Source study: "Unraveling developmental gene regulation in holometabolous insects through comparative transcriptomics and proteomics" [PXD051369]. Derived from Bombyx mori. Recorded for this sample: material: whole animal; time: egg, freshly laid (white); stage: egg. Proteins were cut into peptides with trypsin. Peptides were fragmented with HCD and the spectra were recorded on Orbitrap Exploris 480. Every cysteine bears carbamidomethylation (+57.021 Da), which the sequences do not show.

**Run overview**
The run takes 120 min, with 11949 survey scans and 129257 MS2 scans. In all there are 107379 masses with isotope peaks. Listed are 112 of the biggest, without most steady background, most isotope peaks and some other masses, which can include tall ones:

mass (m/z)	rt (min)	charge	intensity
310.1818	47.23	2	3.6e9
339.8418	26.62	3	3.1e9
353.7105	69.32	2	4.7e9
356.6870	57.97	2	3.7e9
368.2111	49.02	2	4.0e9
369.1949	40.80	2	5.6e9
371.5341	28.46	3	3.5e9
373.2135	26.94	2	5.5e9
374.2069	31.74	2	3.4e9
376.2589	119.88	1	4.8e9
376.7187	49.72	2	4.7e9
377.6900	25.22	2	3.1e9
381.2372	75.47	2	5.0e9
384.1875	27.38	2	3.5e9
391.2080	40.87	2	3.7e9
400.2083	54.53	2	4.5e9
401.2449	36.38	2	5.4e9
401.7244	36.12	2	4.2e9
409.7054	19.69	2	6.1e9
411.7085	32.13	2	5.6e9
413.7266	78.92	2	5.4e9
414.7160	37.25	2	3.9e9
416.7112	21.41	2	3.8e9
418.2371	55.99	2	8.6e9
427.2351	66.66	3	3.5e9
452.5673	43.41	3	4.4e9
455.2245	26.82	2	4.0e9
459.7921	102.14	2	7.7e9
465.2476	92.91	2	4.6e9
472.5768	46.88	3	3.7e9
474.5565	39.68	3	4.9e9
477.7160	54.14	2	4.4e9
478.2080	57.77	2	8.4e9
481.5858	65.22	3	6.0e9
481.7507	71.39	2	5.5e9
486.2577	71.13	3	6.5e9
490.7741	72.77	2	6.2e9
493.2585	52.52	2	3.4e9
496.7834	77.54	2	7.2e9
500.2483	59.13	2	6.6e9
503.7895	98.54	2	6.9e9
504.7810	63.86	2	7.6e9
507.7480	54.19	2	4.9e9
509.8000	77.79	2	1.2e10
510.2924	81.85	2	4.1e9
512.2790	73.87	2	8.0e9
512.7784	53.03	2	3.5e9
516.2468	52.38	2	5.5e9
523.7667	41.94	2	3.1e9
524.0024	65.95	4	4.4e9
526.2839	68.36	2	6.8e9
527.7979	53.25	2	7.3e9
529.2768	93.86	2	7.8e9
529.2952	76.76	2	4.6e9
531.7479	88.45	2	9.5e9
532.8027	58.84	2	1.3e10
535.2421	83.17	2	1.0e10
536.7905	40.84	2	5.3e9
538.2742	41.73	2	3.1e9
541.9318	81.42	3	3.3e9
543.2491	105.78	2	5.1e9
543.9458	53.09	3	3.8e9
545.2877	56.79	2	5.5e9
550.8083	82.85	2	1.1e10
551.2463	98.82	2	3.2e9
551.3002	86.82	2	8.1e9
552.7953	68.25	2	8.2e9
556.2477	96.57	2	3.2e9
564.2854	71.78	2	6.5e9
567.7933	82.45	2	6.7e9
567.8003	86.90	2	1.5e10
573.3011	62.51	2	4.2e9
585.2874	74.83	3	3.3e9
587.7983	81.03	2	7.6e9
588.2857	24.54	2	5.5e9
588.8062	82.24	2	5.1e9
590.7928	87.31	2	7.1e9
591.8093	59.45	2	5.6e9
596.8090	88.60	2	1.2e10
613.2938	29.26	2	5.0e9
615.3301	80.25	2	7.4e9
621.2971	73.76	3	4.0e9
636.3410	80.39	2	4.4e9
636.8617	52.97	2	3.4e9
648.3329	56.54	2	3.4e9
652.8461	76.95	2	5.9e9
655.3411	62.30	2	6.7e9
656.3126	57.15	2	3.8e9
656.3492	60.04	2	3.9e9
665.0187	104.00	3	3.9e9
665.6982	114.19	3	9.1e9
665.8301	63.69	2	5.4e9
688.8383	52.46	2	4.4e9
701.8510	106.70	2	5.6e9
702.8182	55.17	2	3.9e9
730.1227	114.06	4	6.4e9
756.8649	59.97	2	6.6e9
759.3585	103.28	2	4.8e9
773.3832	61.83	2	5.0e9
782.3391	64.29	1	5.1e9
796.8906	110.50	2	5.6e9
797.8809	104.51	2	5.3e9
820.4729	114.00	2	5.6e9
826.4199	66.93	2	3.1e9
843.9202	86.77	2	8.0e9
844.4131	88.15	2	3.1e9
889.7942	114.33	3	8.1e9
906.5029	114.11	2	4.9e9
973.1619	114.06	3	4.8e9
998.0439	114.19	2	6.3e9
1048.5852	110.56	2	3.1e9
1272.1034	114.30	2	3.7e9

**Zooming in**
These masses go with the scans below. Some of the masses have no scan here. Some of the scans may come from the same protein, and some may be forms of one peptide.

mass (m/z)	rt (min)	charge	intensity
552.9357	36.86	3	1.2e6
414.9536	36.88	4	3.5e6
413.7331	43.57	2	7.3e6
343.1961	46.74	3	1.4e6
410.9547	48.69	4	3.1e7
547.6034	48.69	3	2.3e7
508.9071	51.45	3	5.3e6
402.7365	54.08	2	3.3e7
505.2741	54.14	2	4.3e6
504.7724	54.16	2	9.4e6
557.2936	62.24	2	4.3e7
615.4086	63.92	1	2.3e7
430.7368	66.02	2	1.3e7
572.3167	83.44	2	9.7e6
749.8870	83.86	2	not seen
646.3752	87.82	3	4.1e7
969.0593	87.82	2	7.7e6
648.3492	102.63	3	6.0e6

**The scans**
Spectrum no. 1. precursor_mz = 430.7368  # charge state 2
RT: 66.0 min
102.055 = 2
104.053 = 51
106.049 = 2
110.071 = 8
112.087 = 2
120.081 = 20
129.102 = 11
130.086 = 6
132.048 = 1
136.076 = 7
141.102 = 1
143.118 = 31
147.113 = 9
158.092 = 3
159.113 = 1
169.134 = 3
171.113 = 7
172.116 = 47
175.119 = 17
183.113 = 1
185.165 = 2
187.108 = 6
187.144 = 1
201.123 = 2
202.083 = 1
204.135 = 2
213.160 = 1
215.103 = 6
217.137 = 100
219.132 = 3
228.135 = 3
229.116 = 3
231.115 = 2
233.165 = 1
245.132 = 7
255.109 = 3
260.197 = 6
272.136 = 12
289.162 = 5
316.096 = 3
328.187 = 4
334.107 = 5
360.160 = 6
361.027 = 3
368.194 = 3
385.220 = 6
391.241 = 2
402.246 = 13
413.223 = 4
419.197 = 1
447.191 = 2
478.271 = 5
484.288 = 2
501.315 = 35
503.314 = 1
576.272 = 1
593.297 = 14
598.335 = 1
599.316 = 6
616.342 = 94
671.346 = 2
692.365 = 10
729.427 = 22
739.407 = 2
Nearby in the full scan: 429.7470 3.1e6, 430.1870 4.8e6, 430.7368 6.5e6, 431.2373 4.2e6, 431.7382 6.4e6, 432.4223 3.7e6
Proposed peptide: MIDVLNR
Assignment confidence: 99%
Interpreted peaks:
102.055 = 2 = ?
104.053 = 51 = Imm-M
106.049 = 2 = ?
110.071 = 8 = ?
112.087 = 2 = Imm-R-NH3
120.081 = 20 = ?
129.102 = 11 = ?
130.086 = 6 = ?
132.048 = 1 = ?
136.076 = 7 = ?
141.102 = 1 = ?
143.118 = 31 = ?
147.113 = 9 = ?
158.092 = 3 = y1-NH3
159.113 = 1 = ?
169.134 = 3 = ?
171.113 = 7 = ?
172.116 = 47 = ?
175.119 = 17 = y1
183.113 = 1 = ?
185.165 = 2 = VL-CO internal
187.108 = 6 = DV-CO internal
187.144 = 1 = ?
201.123 = 2 = ?
202.083 = 1 = ?
204.135 = 2 = ?
213.160 = 1 = VL internal
215.103 = 6 = DV internal
217.137 = 100 = a2
219.132 = 3 = ?
228.135 = 3 = LN internal
229.116 = 3 = ?
231.115 = 2 = ?
233.165 = 1 = ?
245.132 = 7 = b2
255.109 = 3 = ?
260.197 = 6 = ?
272.136 = 12 = y2-NH3
289.162 = 5 = y2
316.096 = 3 = ?
328.187 = 4 = IDV internal
334.107 = 5 = ?
360.160 = 6 = b3
361.027 = 3 = ?
368.194 = 3 = ?
385.220 = 6 = y3-NH3
391.241 = 2 = ?
402.246 = 13 = y3
413.223 = 4 = ?
419.197 = 1 = ?
447.191 = 2 = ?
478.271 = 5 = ?
484.288 = 2 = y4-NH3
501.315 = 35 = y4
503.314 = 1 = ?
576.272 = 1 = ?
593.297 = 14 = ?
598.335 = 1 = y5-H2O
599.316 = 6 = y5-NH3
616.342 = 94 = y5
671.346 = 2 = ?
692.365 = 10 = ?
729.427 = 22 = y6
739.407 = 2 = ?

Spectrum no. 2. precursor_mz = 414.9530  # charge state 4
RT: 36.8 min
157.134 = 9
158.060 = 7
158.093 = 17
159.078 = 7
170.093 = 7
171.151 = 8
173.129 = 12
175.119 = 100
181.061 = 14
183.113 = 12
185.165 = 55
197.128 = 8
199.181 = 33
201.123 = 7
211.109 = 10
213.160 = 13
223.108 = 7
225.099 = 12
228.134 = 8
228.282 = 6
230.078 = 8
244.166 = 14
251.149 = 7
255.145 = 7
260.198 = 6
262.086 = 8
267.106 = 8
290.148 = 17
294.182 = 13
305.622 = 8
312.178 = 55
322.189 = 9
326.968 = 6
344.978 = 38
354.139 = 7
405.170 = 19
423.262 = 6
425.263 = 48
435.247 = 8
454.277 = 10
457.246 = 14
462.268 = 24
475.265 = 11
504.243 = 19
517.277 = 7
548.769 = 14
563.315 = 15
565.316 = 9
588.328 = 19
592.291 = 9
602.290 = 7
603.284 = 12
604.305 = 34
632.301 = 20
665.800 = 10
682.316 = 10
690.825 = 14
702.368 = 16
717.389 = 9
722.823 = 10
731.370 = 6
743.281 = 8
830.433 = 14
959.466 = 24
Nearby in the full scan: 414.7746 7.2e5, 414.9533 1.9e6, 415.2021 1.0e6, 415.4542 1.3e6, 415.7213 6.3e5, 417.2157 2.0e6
Proposed peptide: VLNM[Oxidation]SHEQNYLHR
Assignment confidence: 99%
Interpreted peaks:
157.134 = 9 = ?
158.060 = 7 = ?
158.093 = 17 = y1-NH3
159.078 = 7 = ?
170.093 = 7 = ?
171.151 = 8 = ?
173.129 = 12 = ?
175.119 = 100 = y1
181.061 = 14 = ?
183.113 = 12 = ?
185.165 = 55 = a2
197.128 = 8 = ?
199.181 = 33 = ?
201.123 = 7 = ?
211.109 = 10 = ?
213.160 = 13 = b2
223.108 = 7 = ?
225.099 = 12 = SH internal
228.134 = 8 = LN internal
228.282 = 6 = ?
230.078 = 8 = ?
244.166 = 14 = ?
251.149 = 7 = LH internal
255.145 = 7 = ?
260.198 = 6 = ?
262.086 = 8 = NM[Oxidation] internal
267.106 = 8 = ?
290.148 = 17 = ?
294.182 = 13 = ?
305.622 = 8 = ?
312.178 = 55 = y2
322.189 = 9 = ?
326.968 = 6 = ?
344.978 = 38 = ?
354.139 = 7 = SHE internal
405.170 = 19 = ?
423.262 = 6 = ?
425.263 = 48 = y3
435.247 = 8 = ?
454.277 = 10 = ?
457.246 = 14 = ?
462.268 = 24 = ?
475.265 = 11 = ?
504.243 = 19 = ?
517.277 = 7 = ?
548.769 = 14 = y8(2+)
563.315 = 15 = ?
565.316 = 9 = ?
588.328 = 19 = y4
592.291 = 9 = y9(2+)
602.290 = 7 = ?
603.284 = 12 = ?
604.305 = 34 = ?
632.301 = 20 = ?
665.800 = 10 = y10(2+)
682.316 = 10 = ?
690.825 = 14 = y11-CH4SO(2+)
702.368 = 16 = y5
717.389 = 9 = ?
722.823 = 10 = y11(2+)
731.370 = 6 = ?
743.281 = 8 = ?
830.433 = 14 = y6
959.466 = 24 = y7

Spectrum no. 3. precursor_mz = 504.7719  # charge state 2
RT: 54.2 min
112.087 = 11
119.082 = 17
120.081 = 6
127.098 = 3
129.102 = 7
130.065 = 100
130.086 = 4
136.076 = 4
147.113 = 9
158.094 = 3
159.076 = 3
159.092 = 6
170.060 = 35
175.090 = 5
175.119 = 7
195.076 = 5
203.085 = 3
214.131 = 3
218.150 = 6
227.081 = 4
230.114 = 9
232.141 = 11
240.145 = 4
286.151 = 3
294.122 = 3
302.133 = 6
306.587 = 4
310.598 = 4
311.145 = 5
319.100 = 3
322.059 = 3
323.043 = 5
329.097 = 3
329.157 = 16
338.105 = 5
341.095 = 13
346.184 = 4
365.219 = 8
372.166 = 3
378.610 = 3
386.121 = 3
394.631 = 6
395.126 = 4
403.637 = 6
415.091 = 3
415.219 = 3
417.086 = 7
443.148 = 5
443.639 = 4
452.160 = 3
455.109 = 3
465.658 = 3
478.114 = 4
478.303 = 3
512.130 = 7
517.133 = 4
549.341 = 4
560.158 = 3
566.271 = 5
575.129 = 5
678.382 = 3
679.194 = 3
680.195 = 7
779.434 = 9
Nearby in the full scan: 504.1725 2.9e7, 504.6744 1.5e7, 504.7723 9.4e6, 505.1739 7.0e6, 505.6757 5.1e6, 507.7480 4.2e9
Proposed peptide: TQTEALFAK
Assignment confidence: 90%
Interpreted peaks:
112.087 = 11 = ?
119.082 = 17 = ?
120.081 = 6 = Imm-F
127.098 = 3 = ?
129.102 = 7 = y1-H2O
130.065 = 100 = ?
130.086 = 4 = y1-NH3
136.076 = 4 = ?
147.113 = 9 = y1
158.094 = 3 = ?
159.076 = 3 = ?
159.092 = 6 = ?
170.060 = 35 = ?
175.090 = 5 = ?
175.119 = 7 = ?
195.076 = 5 = ?
203.085 = 3 = ?
214.131 = 3 = ?
218.150 = 6 = y2
227.081 = 4 = ?
230.114 = 9 = b2
232.141 = 11 = ?
240.145 = 4 = ?
286.151 = 3 = ?
294.122 = 3 = ?
302.133 = 6 = ?
306.587 = 4 = ?
310.598 = 4 = ?
311.145 = 5 = ?
319.100 = 3 = ?
322.059 = 3 = ?
323.043 = 5 = ?
329.097 = 3 = ?
329.157 = 16 = ?
338.105 = 5 = ?
341.095 = 13 = ?
346.184 = 4 = ?
365.219 = 8 = y3
372.166 = 3 = ?
378.610 = 3 = ?
386.121 = 3 = ?
394.631 = 6 = ?
395.126 = 4 = ?
403.637 = 6 = ?
415.091 = 3 = ?
415.219 = 3 = ?
417.086 = 7 = ?
443.148 = 5 = ?
443.639 = 4 = ?
452.160 = 3 = ?
455.109 = 3 = ?
465.658 = 3 = ?
478.114 = 4 = ?
478.303 = 3 = y4
512.130 = 7 = ?
517.133 = 4 = ?
549.341 = 4 = y5
560.158 = 3 = ?
566.271 = 5 = ?
575.129 = 5 = ?
678.382 = 3 = y6
679.194 = 3 = ?
680.195 = 7 = ?
779.434 = 9 = y7

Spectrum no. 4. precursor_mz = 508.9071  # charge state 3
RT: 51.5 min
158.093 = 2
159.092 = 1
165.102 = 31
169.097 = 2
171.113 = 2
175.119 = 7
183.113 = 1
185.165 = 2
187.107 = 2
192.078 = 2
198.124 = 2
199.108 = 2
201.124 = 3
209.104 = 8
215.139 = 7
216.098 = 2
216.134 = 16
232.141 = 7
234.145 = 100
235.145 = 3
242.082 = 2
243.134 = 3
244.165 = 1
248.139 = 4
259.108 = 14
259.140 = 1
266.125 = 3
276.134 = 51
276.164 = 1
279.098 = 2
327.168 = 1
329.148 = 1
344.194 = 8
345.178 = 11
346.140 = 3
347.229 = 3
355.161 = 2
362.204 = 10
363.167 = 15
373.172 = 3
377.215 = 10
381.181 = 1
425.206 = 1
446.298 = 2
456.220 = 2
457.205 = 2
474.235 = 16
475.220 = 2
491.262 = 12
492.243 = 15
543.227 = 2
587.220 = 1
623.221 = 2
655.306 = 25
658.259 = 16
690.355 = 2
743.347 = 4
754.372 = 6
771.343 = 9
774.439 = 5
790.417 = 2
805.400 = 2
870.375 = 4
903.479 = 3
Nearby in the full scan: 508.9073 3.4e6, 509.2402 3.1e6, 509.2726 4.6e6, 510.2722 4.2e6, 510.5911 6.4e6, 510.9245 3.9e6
Proposed peptide: AHGYGGDIVYDTTR
Assignment confidence: 99%
Interpreted peaks:
158.093 = 2 = y1-NH3
159.092 = 1 = ?
165.102 = 31 = ?
169.097 = 2 = ?
171.113 = 2 = ?
175.119 = 7 = y1
183.113 = 1 = ?
185.165 = 2 = ?
187.107 = 2 = ?
192.078 = 2 = ?
198.124 = 2 = ?
199.108 = 2 = ?
201.124 = 3 = ?
209.104 = 8 = b2
215.139 = 7 = ?
216.098 = 2 = ?
216.134 = 16 = ?
232.141 = 7 = ?
234.145 = 100 = ?
235.145 = 3 = ?
242.082 = 2 = ?
243.134 = 3 = ?
244.165 = 1 = ?
248.139 = 4 = ?
259.108 = 14 = ?
259.140 = 1 = y2-NH3
266.125 = 3 = b3
276.134 = 51 = ?
276.164 = 1 = y2
279.098 = 2 = ?
327.168 = 1 = ?
329.148 = 1 = ?
344.194 = 8 = ?
345.178 = 11 = ?
346.140 = 3 = ?
347.229 = 3 = ?
355.161 = 2 = ?
362.204 = 10 = ?
363.167 = 15 = ?
373.172 = 3 = ?
377.215 = 10 = y3
381.181 = 1 = ?
425.206 = 1 = ?
446.298 = 2 = ?
456.220 = 2 = ?
457.205 = 2 = ?
474.235 = 16 = y4-H2O
475.220 = 2 = y4-NH3
491.262 = 12 = ?
492.243 = 15 = y4
543.227 = 2 = b6
587.220 = 1 = ?
623.221 = 2 = ?
655.306 = 25 = y5
658.259 = 16 = b7
690.355 = 2 = ?
743.347 = 4 = a8
754.372 = 6 = y6
771.343 = 9 = b8
774.439 = 5 = ?
790.417 = 2 = ?
805.400 = 2 = ?
870.375 = 4 = ?
903.479 = 3 = ?

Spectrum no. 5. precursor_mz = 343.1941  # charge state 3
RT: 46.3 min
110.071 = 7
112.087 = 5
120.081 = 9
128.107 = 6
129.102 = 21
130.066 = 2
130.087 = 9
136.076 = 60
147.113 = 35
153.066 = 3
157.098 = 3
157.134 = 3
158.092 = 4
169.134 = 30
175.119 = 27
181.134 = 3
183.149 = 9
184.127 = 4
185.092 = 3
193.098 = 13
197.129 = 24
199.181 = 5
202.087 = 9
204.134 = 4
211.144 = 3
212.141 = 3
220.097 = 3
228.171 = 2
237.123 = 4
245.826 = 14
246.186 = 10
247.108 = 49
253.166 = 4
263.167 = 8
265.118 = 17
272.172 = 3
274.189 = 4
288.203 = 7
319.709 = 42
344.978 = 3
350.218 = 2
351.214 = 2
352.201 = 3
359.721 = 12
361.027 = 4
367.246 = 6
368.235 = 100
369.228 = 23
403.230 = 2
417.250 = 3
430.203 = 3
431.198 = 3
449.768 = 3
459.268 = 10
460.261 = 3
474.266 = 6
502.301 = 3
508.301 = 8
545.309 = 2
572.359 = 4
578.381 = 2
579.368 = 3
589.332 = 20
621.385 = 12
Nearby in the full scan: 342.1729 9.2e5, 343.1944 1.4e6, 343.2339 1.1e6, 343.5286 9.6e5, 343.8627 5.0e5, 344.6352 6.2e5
Proposed peptide: EYPLRPPR
Assignment confidence: 99%
Interpreted peaks:
110.071 = 7 = ?
112.087 = 5 = Imm-R-NH3
120.081 = 9 = ?
128.107 = 6 = ?
129.102 = 21 = ?
130.066 = 2 = ?
130.087 = 9 = ?
136.076 = 60 = Imm-Y
147.113 = 35 = ?
153.066 = 3 = ?
157.098 = 3 = ?
157.134 = 3 = ?
158.092 = 4 = y1-NH3
169.134 = 30 = ?
175.119 = 27 = y1
181.134 = 3 = ?
183.149 = 9 = PL-CO internal
184.127 = 4 = ?
185.092 = 3 = ?
193.098 = 13 = ?
197.129 = 24 = ?
199.181 = 5 = ?
202.087 = 9 = ?
204.134 = 4 = ?
211.144 = 3 = PL internal
212.141 = 3 = ?
220.097 = 3 = ?
228.171 = 2 = ?
237.123 = 4 = ?
245.826 = 14 = y6(3+)
246.186 = 10 = ?
247.108 = 49 = ?
253.166 = 4 = ?
263.167 = 8 = y4(2+)
265.118 = 17 = a2
272.172 = 3 = y2
274.189 = 4 = ?
288.203 = 7 = ?
319.709 = 42 = y5(2+)
344.978 = 3 = ?
350.218 = 2 = ?
351.214 = 2 = y3-H2O
352.201 = 3 = y3-NH3
359.721 = 12 = y6-NH3(2+)
361.027 = 4 = ?
367.246 = 6 = PLR internal
368.235 = 100 = y6(2+)
369.228 = 23 = y3
403.230 = 2 = ?
417.250 = 3 = ?
430.203 = 3 = ?
431.198 = 3 = ?
449.768 = 3 = y7(2+)
459.268 = 10 = ?
460.261 = 3 = ?
474.266 = 6 = ?
502.301 = 3 = ?
508.301 = 8 = y4-NH3
545.309 = 2 = ?
572.359 = 4 = ?
578.381 = 2 = ?
579.368 = 3 = ?
589.332 = 20 = ?
621.385 = 12 = y5-NH3

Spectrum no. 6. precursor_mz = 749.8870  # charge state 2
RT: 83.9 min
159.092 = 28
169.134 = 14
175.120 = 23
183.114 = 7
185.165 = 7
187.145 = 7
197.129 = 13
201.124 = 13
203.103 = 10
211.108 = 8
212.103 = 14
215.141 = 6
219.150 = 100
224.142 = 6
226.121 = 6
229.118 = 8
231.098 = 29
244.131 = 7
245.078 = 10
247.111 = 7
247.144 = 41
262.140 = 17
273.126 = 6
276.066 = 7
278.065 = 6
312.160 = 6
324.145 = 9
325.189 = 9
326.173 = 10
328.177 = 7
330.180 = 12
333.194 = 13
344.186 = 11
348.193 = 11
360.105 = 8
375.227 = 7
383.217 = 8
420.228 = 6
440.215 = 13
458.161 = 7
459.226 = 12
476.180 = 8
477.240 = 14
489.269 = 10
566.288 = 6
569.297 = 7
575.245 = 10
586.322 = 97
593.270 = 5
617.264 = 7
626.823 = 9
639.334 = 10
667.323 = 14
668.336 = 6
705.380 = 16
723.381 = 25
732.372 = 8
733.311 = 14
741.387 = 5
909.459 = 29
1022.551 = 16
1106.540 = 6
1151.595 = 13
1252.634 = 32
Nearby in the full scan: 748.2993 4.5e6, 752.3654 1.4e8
Proposed peptide: FVTEIWHPNIDK
Assignment confidence: 99%
Interpreted peaks:
159.092 = 28 = Imm-W
169.134 = 14 = ?
175.120 = 23 = ?
183.114 = 7 = VT-H2O internal
185.165 = 7 = ?
187.145 = 7 = ?
197.129 = 13 = ?
201.124 = 13 = VT internal
203.103 = 10 = TE-CO internal
211.108 = 8 = ?
212.103 = 14 = PN internal
215.141 = 6 = ?
219.150 = 100 = a2
224.142 = 6 = ?
226.121 = 6 = ?
229.118 = 8 = ID internal
231.098 = 29 = TE internal
244.131 = 7 = y2-H2O
245.078 = 10 = ?
247.111 = 7 = ?
247.144 = 41 = b2
262.140 = 17 = y2
273.126 = 6 = ?
276.066 = 7 = ?
278.065 = 6 = ?
312.160 = 6 = ?
324.145 = 9 = WH internal
325.189 = 9 = PNI internal
326.173 = 10 = TEI-H2O internal
328.177 = 7 = ?
330.180 = 12 = b3-H2O
333.194 = 13 = ?
344.186 = 11 = TEI internal
348.193 = 11 = b3
360.105 = 8 = ?
375.227 = 7 = y3
383.217 = 8 = ?
420.228 = 6 = ?
440.215 = 13 = PNID internal
458.161 = 7 = ?
459.226 = 12 = b4-H2O
476.180 = 8 = ?
477.240 = 14 = b4
489.269 = 10 = y4
566.288 = 6 = ?
569.297 = 7 = y5-NH3
575.245 = 10 = ?
586.322 = 97 = y5
593.270 = 5 = ?
617.264 = 7 = ?
626.823 = 9 = y10(2+)
639.334 = 10 = ?
667.323 = 14 = ?
668.336 = 6 = ?
705.380 = 16 = y6-H2O
723.381 = 25 = y6
732.372 = 8 = ?
733.311 = 14 = ?
741.387 = 5 = parent-NH3(2+)
909.459 = 29 = y7
1022.551 = 16 = y8
1106.540 = 6 = b9-H2O
1151.595 = 13 = y9
1252.634 = 32 = y10

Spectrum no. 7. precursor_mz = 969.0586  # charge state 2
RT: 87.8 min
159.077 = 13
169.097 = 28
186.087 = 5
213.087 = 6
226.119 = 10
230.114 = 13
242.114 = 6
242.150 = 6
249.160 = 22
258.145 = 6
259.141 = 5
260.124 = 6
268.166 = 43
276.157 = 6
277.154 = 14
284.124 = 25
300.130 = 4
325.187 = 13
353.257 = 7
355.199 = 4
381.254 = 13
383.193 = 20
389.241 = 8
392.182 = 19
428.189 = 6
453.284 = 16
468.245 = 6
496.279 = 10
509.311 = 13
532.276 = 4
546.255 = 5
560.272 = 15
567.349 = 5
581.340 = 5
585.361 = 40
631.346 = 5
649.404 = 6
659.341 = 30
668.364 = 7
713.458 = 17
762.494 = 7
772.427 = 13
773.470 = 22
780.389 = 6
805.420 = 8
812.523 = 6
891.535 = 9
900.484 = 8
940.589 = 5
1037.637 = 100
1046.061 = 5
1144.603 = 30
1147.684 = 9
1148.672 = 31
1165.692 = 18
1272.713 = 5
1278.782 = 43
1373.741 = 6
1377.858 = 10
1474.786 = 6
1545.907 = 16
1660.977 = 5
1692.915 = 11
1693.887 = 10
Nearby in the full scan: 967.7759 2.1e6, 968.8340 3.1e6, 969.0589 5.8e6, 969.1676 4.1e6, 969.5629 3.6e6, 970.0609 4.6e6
Proposed peptide: YLDPAVIQPQVKPVLEK
Assignment confidence: 99%
Interpreted peaks:
159.077 = 13 = ?
169.097 = 28 = PA internal
186.087 = 5 = ?
213.087 = 6 = DP internal
226.119 = 10 = QP internal
230.114 = 13 = ?
242.114 = 6 = ?
242.150 = 6 = IQ internal
249.160 = 22 = a2
258.145 = 6 = y2-H2O
259.141 = 5 = b2-H2O
260.124 = 6 = ?
268.166 = 43 = PAV internal
276.157 = 6 = y2
277.154 = 14 = b2
284.124 = 25 = DPA internal
300.130 = 4 = ?
325.187 = 13 = PQV internal
353.257 = 7 = ?
355.199 = 4 = ?
381.254 = 13 = ?
383.193 = 20 = DPAV internal
389.241 = 8 = y3
392.182 = 19 = b3
428.189 = 6 = ?
453.284 = 16 = PQVK internal
468.245 = 6 = ?
496.279 = 10 = ?
509.311 = 13 = PAVIQ internal
532.276 = 4 = a5
546.255 = 5 = ?
560.272 = 15 = b5
567.349 = 5 = y5-H2O
581.340 = 5 = ?
585.361 = 40 = y5
631.346 = 5 = a6
649.404 = 6 = PQVKPV internal
659.341 = 30 = b6
668.364 = 7 = b12-NH3(2+)
713.458 = 17 = y6
762.494 = 7 = ?
772.427 = 13 = b7
773.470 = 22 = y14(2+)
780.389 = 6 = ?
805.420 = 8 = ?
812.523 = 6 = y7
891.535 = 9 = ?
900.484 = 8 = b8
940.589 = 5 = y8
1037.637 = 100 = y9
1046.061 = 5 = ?
1144.603 = 30 = ?
1147.684 = 9 = y10-H2O
1148.672 = 31 = y10-NH3
1165.692 = 18 = y10
1272.713 = 5 = ?
1278.782 = 43 = y11
1373.741 = 6 = ?
1377.858 = 10 = y12
1474.786 = 6 = ?
1545.907 = 16 = ?
1660.977 = 5 = y15
1692.915 = 11 = ?
1693.887 = 10 = ?
Likely also present: SATQGNQQINAVFATTKPEIHSLSFSK (3+, m/z 968.83): b2 159.077, b3 260.124, y4 468.245, y7 805.420, y10 1144.603, y12 1373.741, y13 1474.786

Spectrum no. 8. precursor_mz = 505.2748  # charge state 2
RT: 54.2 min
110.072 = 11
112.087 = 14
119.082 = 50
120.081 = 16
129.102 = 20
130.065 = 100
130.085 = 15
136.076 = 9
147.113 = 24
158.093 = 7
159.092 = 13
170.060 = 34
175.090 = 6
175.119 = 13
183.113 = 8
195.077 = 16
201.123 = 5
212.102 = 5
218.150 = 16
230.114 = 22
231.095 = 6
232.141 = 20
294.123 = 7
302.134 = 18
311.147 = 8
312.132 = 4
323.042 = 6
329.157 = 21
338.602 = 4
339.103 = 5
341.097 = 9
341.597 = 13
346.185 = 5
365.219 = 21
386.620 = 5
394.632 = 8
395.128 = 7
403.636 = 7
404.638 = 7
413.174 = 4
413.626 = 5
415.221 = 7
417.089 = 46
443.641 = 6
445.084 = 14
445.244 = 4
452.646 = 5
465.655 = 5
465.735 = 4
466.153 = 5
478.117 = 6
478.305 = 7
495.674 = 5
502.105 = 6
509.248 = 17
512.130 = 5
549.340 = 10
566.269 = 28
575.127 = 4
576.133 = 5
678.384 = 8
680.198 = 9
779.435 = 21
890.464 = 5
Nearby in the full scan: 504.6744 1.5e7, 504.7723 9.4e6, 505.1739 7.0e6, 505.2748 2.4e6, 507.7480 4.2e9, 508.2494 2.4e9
Proposed peptide: TQTEALFAK at M+1
Assignment confidence: 99%
Interpreted peaks:
110.072 = 11 = ?
112.087 = 14 = ?
119.082 = 50 = ?
120.081 = 16 = Imm-F
129.102 = 20 = y1-H2O
130.065 = 100 = ?
130.085 = 15 = y1-NH3
136.076 = 9 = ?
147.113 = 24 = y1
158.093 = 7 = ?
159.092 = 13 = ?
170.060 = 34 = ?
175.090 = 6 = ?
175.119 = 13 = ?
183.113 = 8 = ?
195.077 = 16 = ?
201.123 = 5 = y2-NH3
212.102 = 5 = b2-H2O
218.150 = 16 = y2
230.114 = 22 = b2
231.095 = 6 = ?
232.141 = 20 = ?
294.123 = 7 = ?
302.134 = 18 = TEA internal
311.147 = 8 = ?
312.132 = 4 = ?
323.042 = 6 = ?
329.157 = 21 = ?
338.602 = 4 = ?
339.103 = 5 = ?
341.097 = 9 = ?
341.597 = 13 = ?
346.185 = 5 = ?
365.219 = 21 = y3
386.620 = 5 = ?
394.632 = 8 = ?
395.128 = 7 = ?
403.636 = 7 = ?
404.638 = 7 = ?
413.174 = 4 = ?
413.626 = 5 = ?
415.221 = 7 = TEAL internal
417.089 = 46 = ?
443.641 = 6 = ?
445.084 = 14 = ?
445.244 = 4 = y8-H2O(2+)
452.646 = 5 = ?
465.655 = 5 = ?
465.735 = 4 = ?
466.153 = 5 = ?
478.117 = 6 = ?
478.305 = 7 = y4
495.674 = 5 = ?
502.105 = 6 = ?
509.248 = 17 = ?
512.130 = 5 = ?
549.340 = 10 = y5
566.269 = 28 = ?
575.127 = 4 = ?
576.133 = 5 = ?
678.384 = 8 = y6
680.198 = 9 = ?
779.435 = 21 = y7
890.464 = 5 = y8-NH3

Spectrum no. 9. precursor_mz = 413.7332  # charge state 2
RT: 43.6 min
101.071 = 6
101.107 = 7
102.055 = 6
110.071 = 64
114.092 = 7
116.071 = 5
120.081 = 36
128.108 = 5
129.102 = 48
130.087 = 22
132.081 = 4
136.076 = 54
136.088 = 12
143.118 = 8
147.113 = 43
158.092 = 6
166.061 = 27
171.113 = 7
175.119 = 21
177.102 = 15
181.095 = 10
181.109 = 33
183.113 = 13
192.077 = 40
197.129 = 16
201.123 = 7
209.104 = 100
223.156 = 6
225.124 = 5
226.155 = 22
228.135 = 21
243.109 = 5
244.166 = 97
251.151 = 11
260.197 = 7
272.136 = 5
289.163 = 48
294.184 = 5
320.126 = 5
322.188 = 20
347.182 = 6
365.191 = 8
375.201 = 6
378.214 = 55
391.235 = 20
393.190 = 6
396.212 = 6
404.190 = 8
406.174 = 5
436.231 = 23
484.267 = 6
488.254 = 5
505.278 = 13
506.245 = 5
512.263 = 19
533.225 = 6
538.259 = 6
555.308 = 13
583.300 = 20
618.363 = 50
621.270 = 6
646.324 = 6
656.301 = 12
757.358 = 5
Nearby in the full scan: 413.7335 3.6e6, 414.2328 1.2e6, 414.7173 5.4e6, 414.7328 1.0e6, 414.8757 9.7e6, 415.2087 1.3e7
Proposed peptide: AHLNFPK
Assignment confidence: 99%
Interpreted peaks:
101.071 = 6 = ?
101.107 = 7 = Imm-K
102.055 = 6 = ?
110.071 = 64 = Imm-H
114.092 = 7 = ?
116.071 = 5 = ?
120.081 = 36 = Imm-F
128.108 = 5 = ?
129.102 = 48 = y1-H2O
130.087 = 22 = y1-NH3
132.081 = 4 = ?
136.076 = 54 = ?
136.088 = 12 = ?
143.118 = 8 = ?
147.113 = 43 = y1
158.092 = 6 = ?
166.061 = 27 = ?
171.113 = 7 = ?
175.119 = 21 = ?
177.102 = 15 = ?
181.095 = 10 = ?
181.109 = 33 = a2
183.113 = 13 = ?
192.077 = 40 = ?
197.129 = 16 = ?
201.123 = 7 = ?
209.104 = 100 = b2
223.156 = 6 = HL-CO internal
225.124 = 5 = ?
226.155 = 22 = y2-H2O
228.135 = 21 = LN internal
243.109 = 5 = ?
244.166 = 97 = y2
251.151 = 11 = HL internal
260.197 = 7 = ?
272.136 = 5 = ?
289.163 = 48 = ?
294.184 = 5 = ?
320.126 = 5 = ?
322.188 = 20 = b3
347.182 = 6 = ?
365.191 = 8 = HLN internal
375.201 = 6 = LNF internal
378.214 = 55 = y6(2+)
391.235 = 20 = y3
393.190 = 6 = ?
396.212 = 6 = ?
404.190 = 8 = ?
406.174 = 5 = ?
436.231 = 23 = b4
484.267 = 6 = ?
488.254 = 5 = y4-NH3
505.278 = 13 = y4
506.245 = 5 = ?
512.263 = 19 = HLNF internal
533.225 = 6 = ?
538.259 = 6 = ?
555.308 = 13 = a5
583.300 = 20 = b5
618.363 = 50 = y5
621.270 = 6 = ?
646.324 = 6 = ?
656.301 = 12 = ?
757.358 = 5 = ?

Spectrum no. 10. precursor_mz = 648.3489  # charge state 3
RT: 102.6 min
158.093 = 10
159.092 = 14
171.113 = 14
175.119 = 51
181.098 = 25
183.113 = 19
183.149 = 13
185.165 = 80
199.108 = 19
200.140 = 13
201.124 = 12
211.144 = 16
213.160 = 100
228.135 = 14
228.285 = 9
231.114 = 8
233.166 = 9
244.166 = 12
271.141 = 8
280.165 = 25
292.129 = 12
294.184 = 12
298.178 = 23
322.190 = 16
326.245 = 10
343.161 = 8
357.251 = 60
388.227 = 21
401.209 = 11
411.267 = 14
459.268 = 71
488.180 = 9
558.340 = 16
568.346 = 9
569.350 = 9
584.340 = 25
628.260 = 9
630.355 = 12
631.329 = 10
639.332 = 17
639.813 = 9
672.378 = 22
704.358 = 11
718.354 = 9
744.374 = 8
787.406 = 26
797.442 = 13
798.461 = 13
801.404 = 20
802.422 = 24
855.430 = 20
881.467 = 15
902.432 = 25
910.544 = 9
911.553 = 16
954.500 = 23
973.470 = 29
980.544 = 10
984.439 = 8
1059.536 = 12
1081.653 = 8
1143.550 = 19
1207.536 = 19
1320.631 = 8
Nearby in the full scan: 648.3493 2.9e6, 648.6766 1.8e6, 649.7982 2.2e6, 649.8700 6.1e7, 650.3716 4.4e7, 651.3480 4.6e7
Proposed peptide: VLLPTVLSM[Oxidation]ADDNVANVR
Assignment confidence: 99%
Interpreted peaks:
158.093 = 10 = y1-NH3
159.092 = 14 = ?
171.113 = 14 = ?
175.119 = 51 = y1
181.098 = 25 = ?
183.113 = 19 = ?
183.149 = 13 = ?
185.165 = 80 = a2
199.108 = 19 = ?
200.140 = 13 = ?
201.124 = 12 = ?
211.144 = 16 = ?
213.160 = 100 = b2
228.135 = 14 = ?
228.285 = 9 = ?
231.114 = 8 = ?
233.166 = 9 = ?
244.166 = 12 = ?
271.141 = 8 = ?
280.165 = 25 = PTV-H2O internal
292.129 = 12 = ?
294.184 = 12 = ?
298.178 = 23 = PTV internal
322.190 = 16 = ?
326.245 = 10 = b3
343.161 = 8 = ?
357.251 = 60 = ?
388.227 = 21 = y3
401.209 = 11 = ?
411.267 = 14 = ?
459.268 = 71 = y4
488.180 = 9 = ?
558.340 = 16 = y5
568.346 = 9 = ?
569.350 = 9 = ?
584.340 = 25 = ?
628.260 = 9 = ?
630.355 = 12 = ?
631.329 = 10 = ?
639.332 = 17 = ?
639.813 = 9 = ?
672.378 = 22 = y6
704.358 = 11 = ?
718.354 = 9 = ?
744.374 = 8 = ?
787.406 = 26 = y7
797.442 = 13 = ?
798.461 = 13 = ?
801.404 = 20 = ?
802.422 = 24 = ?
855.430 = 20 = ?
881.467 = 15 = ?
902.432 = 25 = y8
910.544 = 9 = ?
911.553 = 16 = ?
954.500 = 23 = ?
973.470 = 29 = y9
980.544 = 10 = ?
984.439 = 8 = ?
1059.536 = 12 = ?
1081.653 = 8 = ?
1143.550 = 19 = ?
1207.536 = 19 = y11
1320.631 = 8 = y12

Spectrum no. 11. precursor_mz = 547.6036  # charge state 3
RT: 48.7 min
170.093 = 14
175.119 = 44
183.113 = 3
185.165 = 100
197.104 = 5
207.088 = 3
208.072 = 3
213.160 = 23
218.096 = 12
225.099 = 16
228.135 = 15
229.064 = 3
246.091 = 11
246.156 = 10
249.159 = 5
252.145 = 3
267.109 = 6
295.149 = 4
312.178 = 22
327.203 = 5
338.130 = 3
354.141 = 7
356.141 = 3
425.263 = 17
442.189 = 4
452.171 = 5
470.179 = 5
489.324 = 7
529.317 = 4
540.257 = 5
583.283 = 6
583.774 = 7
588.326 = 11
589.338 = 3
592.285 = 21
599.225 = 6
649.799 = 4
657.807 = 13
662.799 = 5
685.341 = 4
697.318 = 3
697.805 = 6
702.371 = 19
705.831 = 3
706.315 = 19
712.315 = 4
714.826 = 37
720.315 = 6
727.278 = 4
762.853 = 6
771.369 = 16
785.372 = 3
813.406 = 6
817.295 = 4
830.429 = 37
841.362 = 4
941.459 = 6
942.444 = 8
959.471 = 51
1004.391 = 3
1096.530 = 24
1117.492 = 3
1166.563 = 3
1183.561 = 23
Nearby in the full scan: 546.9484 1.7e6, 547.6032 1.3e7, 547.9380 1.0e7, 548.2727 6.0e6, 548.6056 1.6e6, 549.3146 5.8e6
Relative to scan 2, this peptide measures about 15.99 Da lighter. The peaks in common include scan 2's y1, y2, y3, y4, y5, y6, y7 and y9(2+). Moved by the same mass, divided by the ion's charge: that scan's y10(2+) to 657.807, y11(2+) to 714.826.
Proposed peptide: VLNMSHEQNYLHR
Assignment confidence: 99%
Interpreted peaks:
170.093 = 14 = ?
175.119 = 44 = y1
183.113 = 3 = ?
185.165 = 100 = a2
197.104 = 5 = SH-CO internal
207.088 = 3 = SH-H2O internal
208.072 = 3 = ?
213.160 = 23 = b2
218.096 = 12 = NM-CO internal
225.099 = 16 = SH internal
228.135 = 15 = LN internal
229.064 = 3 = ?
246.091 = 11 = NM internal
246.156 = 10 = ?
249.159 = 5 = ?
252.145 = 3 = ?
267.109 = 6 = HE internal
295.149 = 4 = y2-NH3
312.178 = 22 = y2
327.203 = 5 = b3
338.130 = 3 = MSH-H2O internal
354.141 = 7 = SHE internal
356.141 = 3 = MSH internal
425.263 = 17 = y3
442.189 = 4 = ?
452.171 = 5 = ?
470.179 = 5 = NMSH internal
489.324 = 7 = ?
529.317 = 4 = ?
540.257 = 5 = y8-NH3(2+)
583.283 = 6 = y9-H2O(2+)
583.774 = 7 = y9-NH3(2+)
588.326 = 11 = y4
589.338 = 3 = ?
592.285 = 21 = y9(2+)
599.225 = 6 = ?
649.799 = 4 = ?
657.807 = 13 = y10(2+)
662.799 = 5 = ?
685.341 = 4 = y5-NH3
697.318 = 3 = ?
697.805 = 6 = ?
702.371 = 19 = y5
705.831 = 3 = ?
706.315 = 19 = y11-NH3(2+)
712.315 = 4 = ?
714.826 = 37 = y11(2+)
720.315 = 6 = ?
727.278 = 4 = ?
762.853 = 6 = y12-NH3(2+)
771.369 = 16 = y12(2+)
785.372 = 3 = ?
813.406 = 6 = y6-NH3
817.295 = 4 = ?
830.429 = 37 = y6
841.362 = 4 = ?
941.459 = 6 = y7-H2O
942.444 = 8 = y7-NH3
959.471 = 51 = y7
1004.391 = 3 = ?
1096.530 = 24 = y8
1117.492 = 3 = ?
1166.563 = 3 = ?
1183.561 = 23 = y9

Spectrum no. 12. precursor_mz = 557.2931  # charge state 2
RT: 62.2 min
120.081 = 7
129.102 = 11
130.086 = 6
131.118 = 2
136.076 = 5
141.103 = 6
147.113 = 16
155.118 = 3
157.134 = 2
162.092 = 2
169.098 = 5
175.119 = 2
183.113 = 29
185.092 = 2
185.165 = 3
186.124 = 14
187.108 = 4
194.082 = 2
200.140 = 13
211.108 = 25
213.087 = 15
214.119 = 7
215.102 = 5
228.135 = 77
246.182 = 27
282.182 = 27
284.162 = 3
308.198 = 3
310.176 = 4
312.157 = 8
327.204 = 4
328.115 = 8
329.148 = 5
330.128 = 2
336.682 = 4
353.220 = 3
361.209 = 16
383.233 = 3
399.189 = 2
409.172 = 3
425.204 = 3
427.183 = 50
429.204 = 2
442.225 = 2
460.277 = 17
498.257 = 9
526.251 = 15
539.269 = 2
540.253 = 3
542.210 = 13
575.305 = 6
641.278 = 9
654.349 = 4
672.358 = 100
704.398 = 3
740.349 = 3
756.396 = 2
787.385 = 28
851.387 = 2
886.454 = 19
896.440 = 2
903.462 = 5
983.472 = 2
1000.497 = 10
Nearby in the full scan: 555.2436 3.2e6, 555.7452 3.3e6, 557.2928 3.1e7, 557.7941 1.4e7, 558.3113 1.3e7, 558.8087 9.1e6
Proposed peptide: LNVDPDVDVK
Assignment confidence: 99%
Interpreted peaks:
120.081 = 7 = ?
129.102 = 11 = y1-H2O
130.086 = 6 = y1-NH3
131.118 = 2 = ?
136.076 = 5 = ?
141.103 = 6 = ?
147.113 = 16 = y1
155.118 = 3 = ?
157.134 = 2 = ?
162.092 = 2 = ?
169.098 = 5 = ?
175.119 = 2 = ?
183.113 = 29 = ?
185.092 = 2 = DP-CO internal
185.165 = 3 = ?
186.124 = 14 = NV-CO internal
187.108 = 4 = VD-CO internal
194.082 = 2 = ?
200.140 = 13 = a2
211.108 = 25 = b2-NH3
213.087 = 15 = DP internal
214.119 = 7 = NV internal
215.102 = 5 = VD internal
228.135 = 77 = b2
246.182 = 27 = y2
282.182 = 27 = ?
284.162 = 3 = ?
308.198 = 3 = ?
310.176 = 4 = b3-NH3
312.157 = 8 = VDP internal
327.204 = 4 = b3
328.115 = 8 = DPD internal
329.148 = 5 = NVD internal
330.128 = 2 = DVD internal
336.682 = 4 = y6(2+)
353.220 = 3 = ?
361.209 = 16 = y3
383.233 = 3 = ?
399.189 = 2 = ?
409.172 = 3 = ?
425.204 = 3 = b4-NH3
427.183 = 50 = VDPD internal
429.204 = 2 = ?
442.225 = 2 = ?
460.277 = 17 = y4
498.257 = 9 = ?
526.251 = 15 = PDVDV internal
539.269 = 2 = ?
540.253 = 3 = ?
542.210 = 13 = ?
575.305 = 6 = y5
641.278 = 9 = ?
654.349 = 4 = y6-H2O
672.358 = 100 = y6
704.398 = 3 = ?
740.349 = 3 = ?
756.396 = 2 = ?
787.385 = 28 = y7
851.387 = 2 = b8-NH3
886.454 = 19 = y8
896.440 = 2 = ?
903.462 = 5 = ?
983.472 = 2 = y9-NH3
1000.497 = 10 = y9

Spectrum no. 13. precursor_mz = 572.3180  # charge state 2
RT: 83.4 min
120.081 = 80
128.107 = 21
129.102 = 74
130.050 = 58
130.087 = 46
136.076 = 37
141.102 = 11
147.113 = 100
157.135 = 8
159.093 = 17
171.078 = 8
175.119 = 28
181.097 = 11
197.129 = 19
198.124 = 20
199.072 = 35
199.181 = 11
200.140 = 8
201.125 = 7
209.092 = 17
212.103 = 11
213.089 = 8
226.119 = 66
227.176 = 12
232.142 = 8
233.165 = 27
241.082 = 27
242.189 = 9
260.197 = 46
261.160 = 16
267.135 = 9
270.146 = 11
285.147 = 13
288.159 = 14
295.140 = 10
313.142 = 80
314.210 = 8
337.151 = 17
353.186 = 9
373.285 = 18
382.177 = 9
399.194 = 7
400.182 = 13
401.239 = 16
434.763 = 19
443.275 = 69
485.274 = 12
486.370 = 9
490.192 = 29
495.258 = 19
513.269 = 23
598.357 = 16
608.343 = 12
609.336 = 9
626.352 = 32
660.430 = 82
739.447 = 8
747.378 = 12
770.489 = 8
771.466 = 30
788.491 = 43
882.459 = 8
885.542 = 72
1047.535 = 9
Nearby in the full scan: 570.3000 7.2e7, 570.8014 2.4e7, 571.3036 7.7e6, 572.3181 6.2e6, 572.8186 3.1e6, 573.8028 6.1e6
Proposed peptide: [Acetyl]-SEPQSSLLLK
Assignment confidence: 99%
Interpreted peaks:
120.081 = 80 = ?
128.107 = 21 = ?
129.102 = 74 = y1-H2O
130.050 = 58 = b1
130.087 = 46 = y1-NH3
136.076 = 37 = ?
141.102 = 11 = ?
147.113 = 100 = y1
157.135 = 8 = ?
159.093 = 17 = ?
171.078 = 8 = ?
175.119 = 28 = ?
181.097 = 11 = ?
197.129 = 19 = ?
198.124 = 20 = ?
199.072 = 35 = ?
199.181 = 11 = ?
200.140 = 8 = ?
201.125 = 7 = ?
209.092 = 17 = ?
212.103 = 11 = ?
213.089 = 8 = ?
226.119 = 66 = ?
227.176 = 12 = ?
232.142 = 8 = ?
233.165 = 27 = ?
241.082 = 27 = b2-H2O
242.189 = 9 = y2-H2O
260.197 = 46 = y2
261.160 = 16 = ?
267.135 = 9 = ?
270.146 = 11 = SSL-H2O internal
285.147 = 13 = ?
288.159 = 14 = SSL internal
295.140 = 10 = ?
313.142 = 80 = ?
314.210 = 8 = SLL internal
337.151 = 17 = ?
353.186 = 9 = ?
373.285 = 18 = y3
382.177 = 9 = ?
399.194 = 7 = ?
400.182 = 13 = PQSS internal
401.239 = 16 = SSLL internal
434.763 = 19 = y8-NH3(2+)
443.275 = 69 = y8(2+)
485.274 = 12 = ?
486.370 = 9 = y4
490.192 = 29 = ?
495.258 = 19 = ?
513.269 = 23 = PQSSL internal
598.357 = 16 = ?
608.343 = 12 = ?
609.336 = 9 = ?
626.352 = 32 = PQSSLL internal
660.430 = 82 = y6
739.447 = 8 = ?
747.378 = 12 = ?
770.489 = 8 = ?
771.466 = 30 = y7-NH3
788.491 = 43 = y7
882.459 = 8 = ?
885.542 = 72 = y8
1047.535 = 9 = ?

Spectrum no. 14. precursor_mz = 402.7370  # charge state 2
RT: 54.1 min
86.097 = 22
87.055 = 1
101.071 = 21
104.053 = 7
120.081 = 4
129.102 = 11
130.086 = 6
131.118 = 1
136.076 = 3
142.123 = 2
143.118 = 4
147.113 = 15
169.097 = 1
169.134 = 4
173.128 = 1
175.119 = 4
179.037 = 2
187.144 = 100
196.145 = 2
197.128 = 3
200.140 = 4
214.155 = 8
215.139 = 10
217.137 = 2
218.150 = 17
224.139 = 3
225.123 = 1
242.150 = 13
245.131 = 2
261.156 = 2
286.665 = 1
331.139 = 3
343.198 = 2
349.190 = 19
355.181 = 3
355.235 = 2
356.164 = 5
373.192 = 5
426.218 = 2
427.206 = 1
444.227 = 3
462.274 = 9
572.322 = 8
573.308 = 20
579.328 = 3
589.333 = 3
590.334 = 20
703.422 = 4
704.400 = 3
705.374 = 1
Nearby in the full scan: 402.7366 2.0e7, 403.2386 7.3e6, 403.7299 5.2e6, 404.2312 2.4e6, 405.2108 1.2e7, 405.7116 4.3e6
Proposed peptide: TLQIMAK
Assignment confidence: 99%
Interpreted peaks:
86.097 = 22 = Imm-L/I
87.055 = 1 = ?
101.071 = 21 = Imm-Q
104.053 = 7 = Imm-M
120.081 = 4 = ?
129.102 = 11 = y1-H2O
130.086 = 6 = y1-NH3
131.118 = 1 = ?
136.076 = 3 = ?
142.123 = 2 = ?
143.118 = 4 = ?
147.113 = 15 = y1
169.097 = 1 = ?
169.134 = 4 = ?
173.128 = 1 = ?
175.119 = 4 = ?
179.037 = 2 = ?
187.144 = 100 = a2
196.145 = 2 = ?
197.128 = 3 = b2-H2O
200.140 = 4 = y2-H2O
214.155 = 8 = LQ-CO internal
215.139 = 10 = b2
217.137 = 2 = IM-CO internal
218.150 = 17 = y2
224.139 = 3 = ?
225.123 = 1 = ?
242.150 = 13 = LQ internal
245.131 = 2 = IM internal
261.156 = 2 = ?
286.665 = 1 = ?
331.139 = 3 = ?
343.198 = 2 = b3
349.190 = 19 = y3
355.181 = 3 = ?
355.235 = 2 = LQI internal
356.164 = 5 = ?
373.192 = 5 = QIM internal
426.218 = 2 = ?
427.206 = 1 = ?
444.227 = 3 = QIMA internal
462.274 = 9 = y4
572.322 = 8 = ?
573.308 = 20 = y5-NH3
579.328 = 3 = ?
589.333 = 3 = ?
590.334 = 20 = y5
703.422 = 4 = y6
704.400 = 3 = ?
705.374 = 1 = ?

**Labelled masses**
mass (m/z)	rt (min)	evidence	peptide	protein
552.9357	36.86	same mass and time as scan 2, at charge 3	VLNM[Oxidation]SHEQNYLHR	Protein phosphatase PP2A regulatory subunit A (A0A8R2AK35)
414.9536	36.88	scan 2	VLNM[Oxidation]SHEQNYLHR	Protein phosphatase PP2A regulatory subunit A (A0A8R2AK35)
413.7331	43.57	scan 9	AHLNFPK	E2 ubiquitin-conjugating enzyme (Q2F5J8)
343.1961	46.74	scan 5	EYPLRPPR	E2 ubiquitin-conjugating enzyme (Q2F5J8)
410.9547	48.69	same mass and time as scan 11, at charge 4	VLNMSHEQNYLHR	Protein phosphatase PP2A regulatory subunit A (A0A8R2AK35)
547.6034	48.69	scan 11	VLNMSHEQNYLHR	Protein phosphatase PP2A regulatory subunit A (A0A8R2AK35)
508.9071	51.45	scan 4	AHGYGGDIVYDTTR	GDP-L-fucose synthase (A0A8R2QY22)
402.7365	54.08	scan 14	TLQIMAK	Protein phosphatase PP2A regulatory subunit A (A0A8R2AK35)
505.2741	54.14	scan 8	TQTEALFAK at M+1	GDP-L-fucose synthase (A0A8R2QY22)
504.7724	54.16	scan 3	TQTEALFAK	GDP-L-fucose synthase (A0A8R2QY22)
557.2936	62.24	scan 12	LNVDPDVDVK	Protein phosphatase PP2A regulatory subunit A (A0A8R2AK35)
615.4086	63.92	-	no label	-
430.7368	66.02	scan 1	MIDVLNR	GDP-L-fucose synthase (A0A8R2QY22)
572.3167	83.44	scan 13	[Acetyl]-SEPQSSLLLK	E2 ubiquitin-conjugating enzyme (Q2F5J8)
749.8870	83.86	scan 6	FVTEIWHPNIDK	E2 ubiquitin-conjugating enzyme (Q2F5J8)
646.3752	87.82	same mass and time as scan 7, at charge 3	YLDPAVIQPQVKPVLEK	Protein phosphatase PP2A regulatory subunit A (A0A8R2AK35)
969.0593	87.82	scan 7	YLDPAVIQPQVKPVLEK	Protein phosphatase PP2A regulatory subunit A (A0A8R2AK35)
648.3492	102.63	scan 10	VLLPTVLSM[Oxidation]ADDNVANVR	Protein phosphatase PP2A regulatory subunit A (A0A8R2AK35)

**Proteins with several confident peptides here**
- Scans 1, 3, 4 and 8: 3 peptides of GDP-L-fucose synthase (A0A8R2QY22). These scans cover residues 54-62, 151-157 and 265-278 of its 324 residues.
- Scans 2, 7, 10, 11, 12 and 14: 5 peptides of Protein phosphatase PP2A regulatory subunit A (101741848, A0A8R2AK35). These scans cover residues 488-500, 522-539 and 545-578 of its 590 residues.
- Scans 5, 6, 9 and 13: 4 peptides of E2 ubiquitin-conjugating enzyme (692982, Q2F5J8). These scans cover residues 2-11, 57-71 and 74-85 of its 168 residues.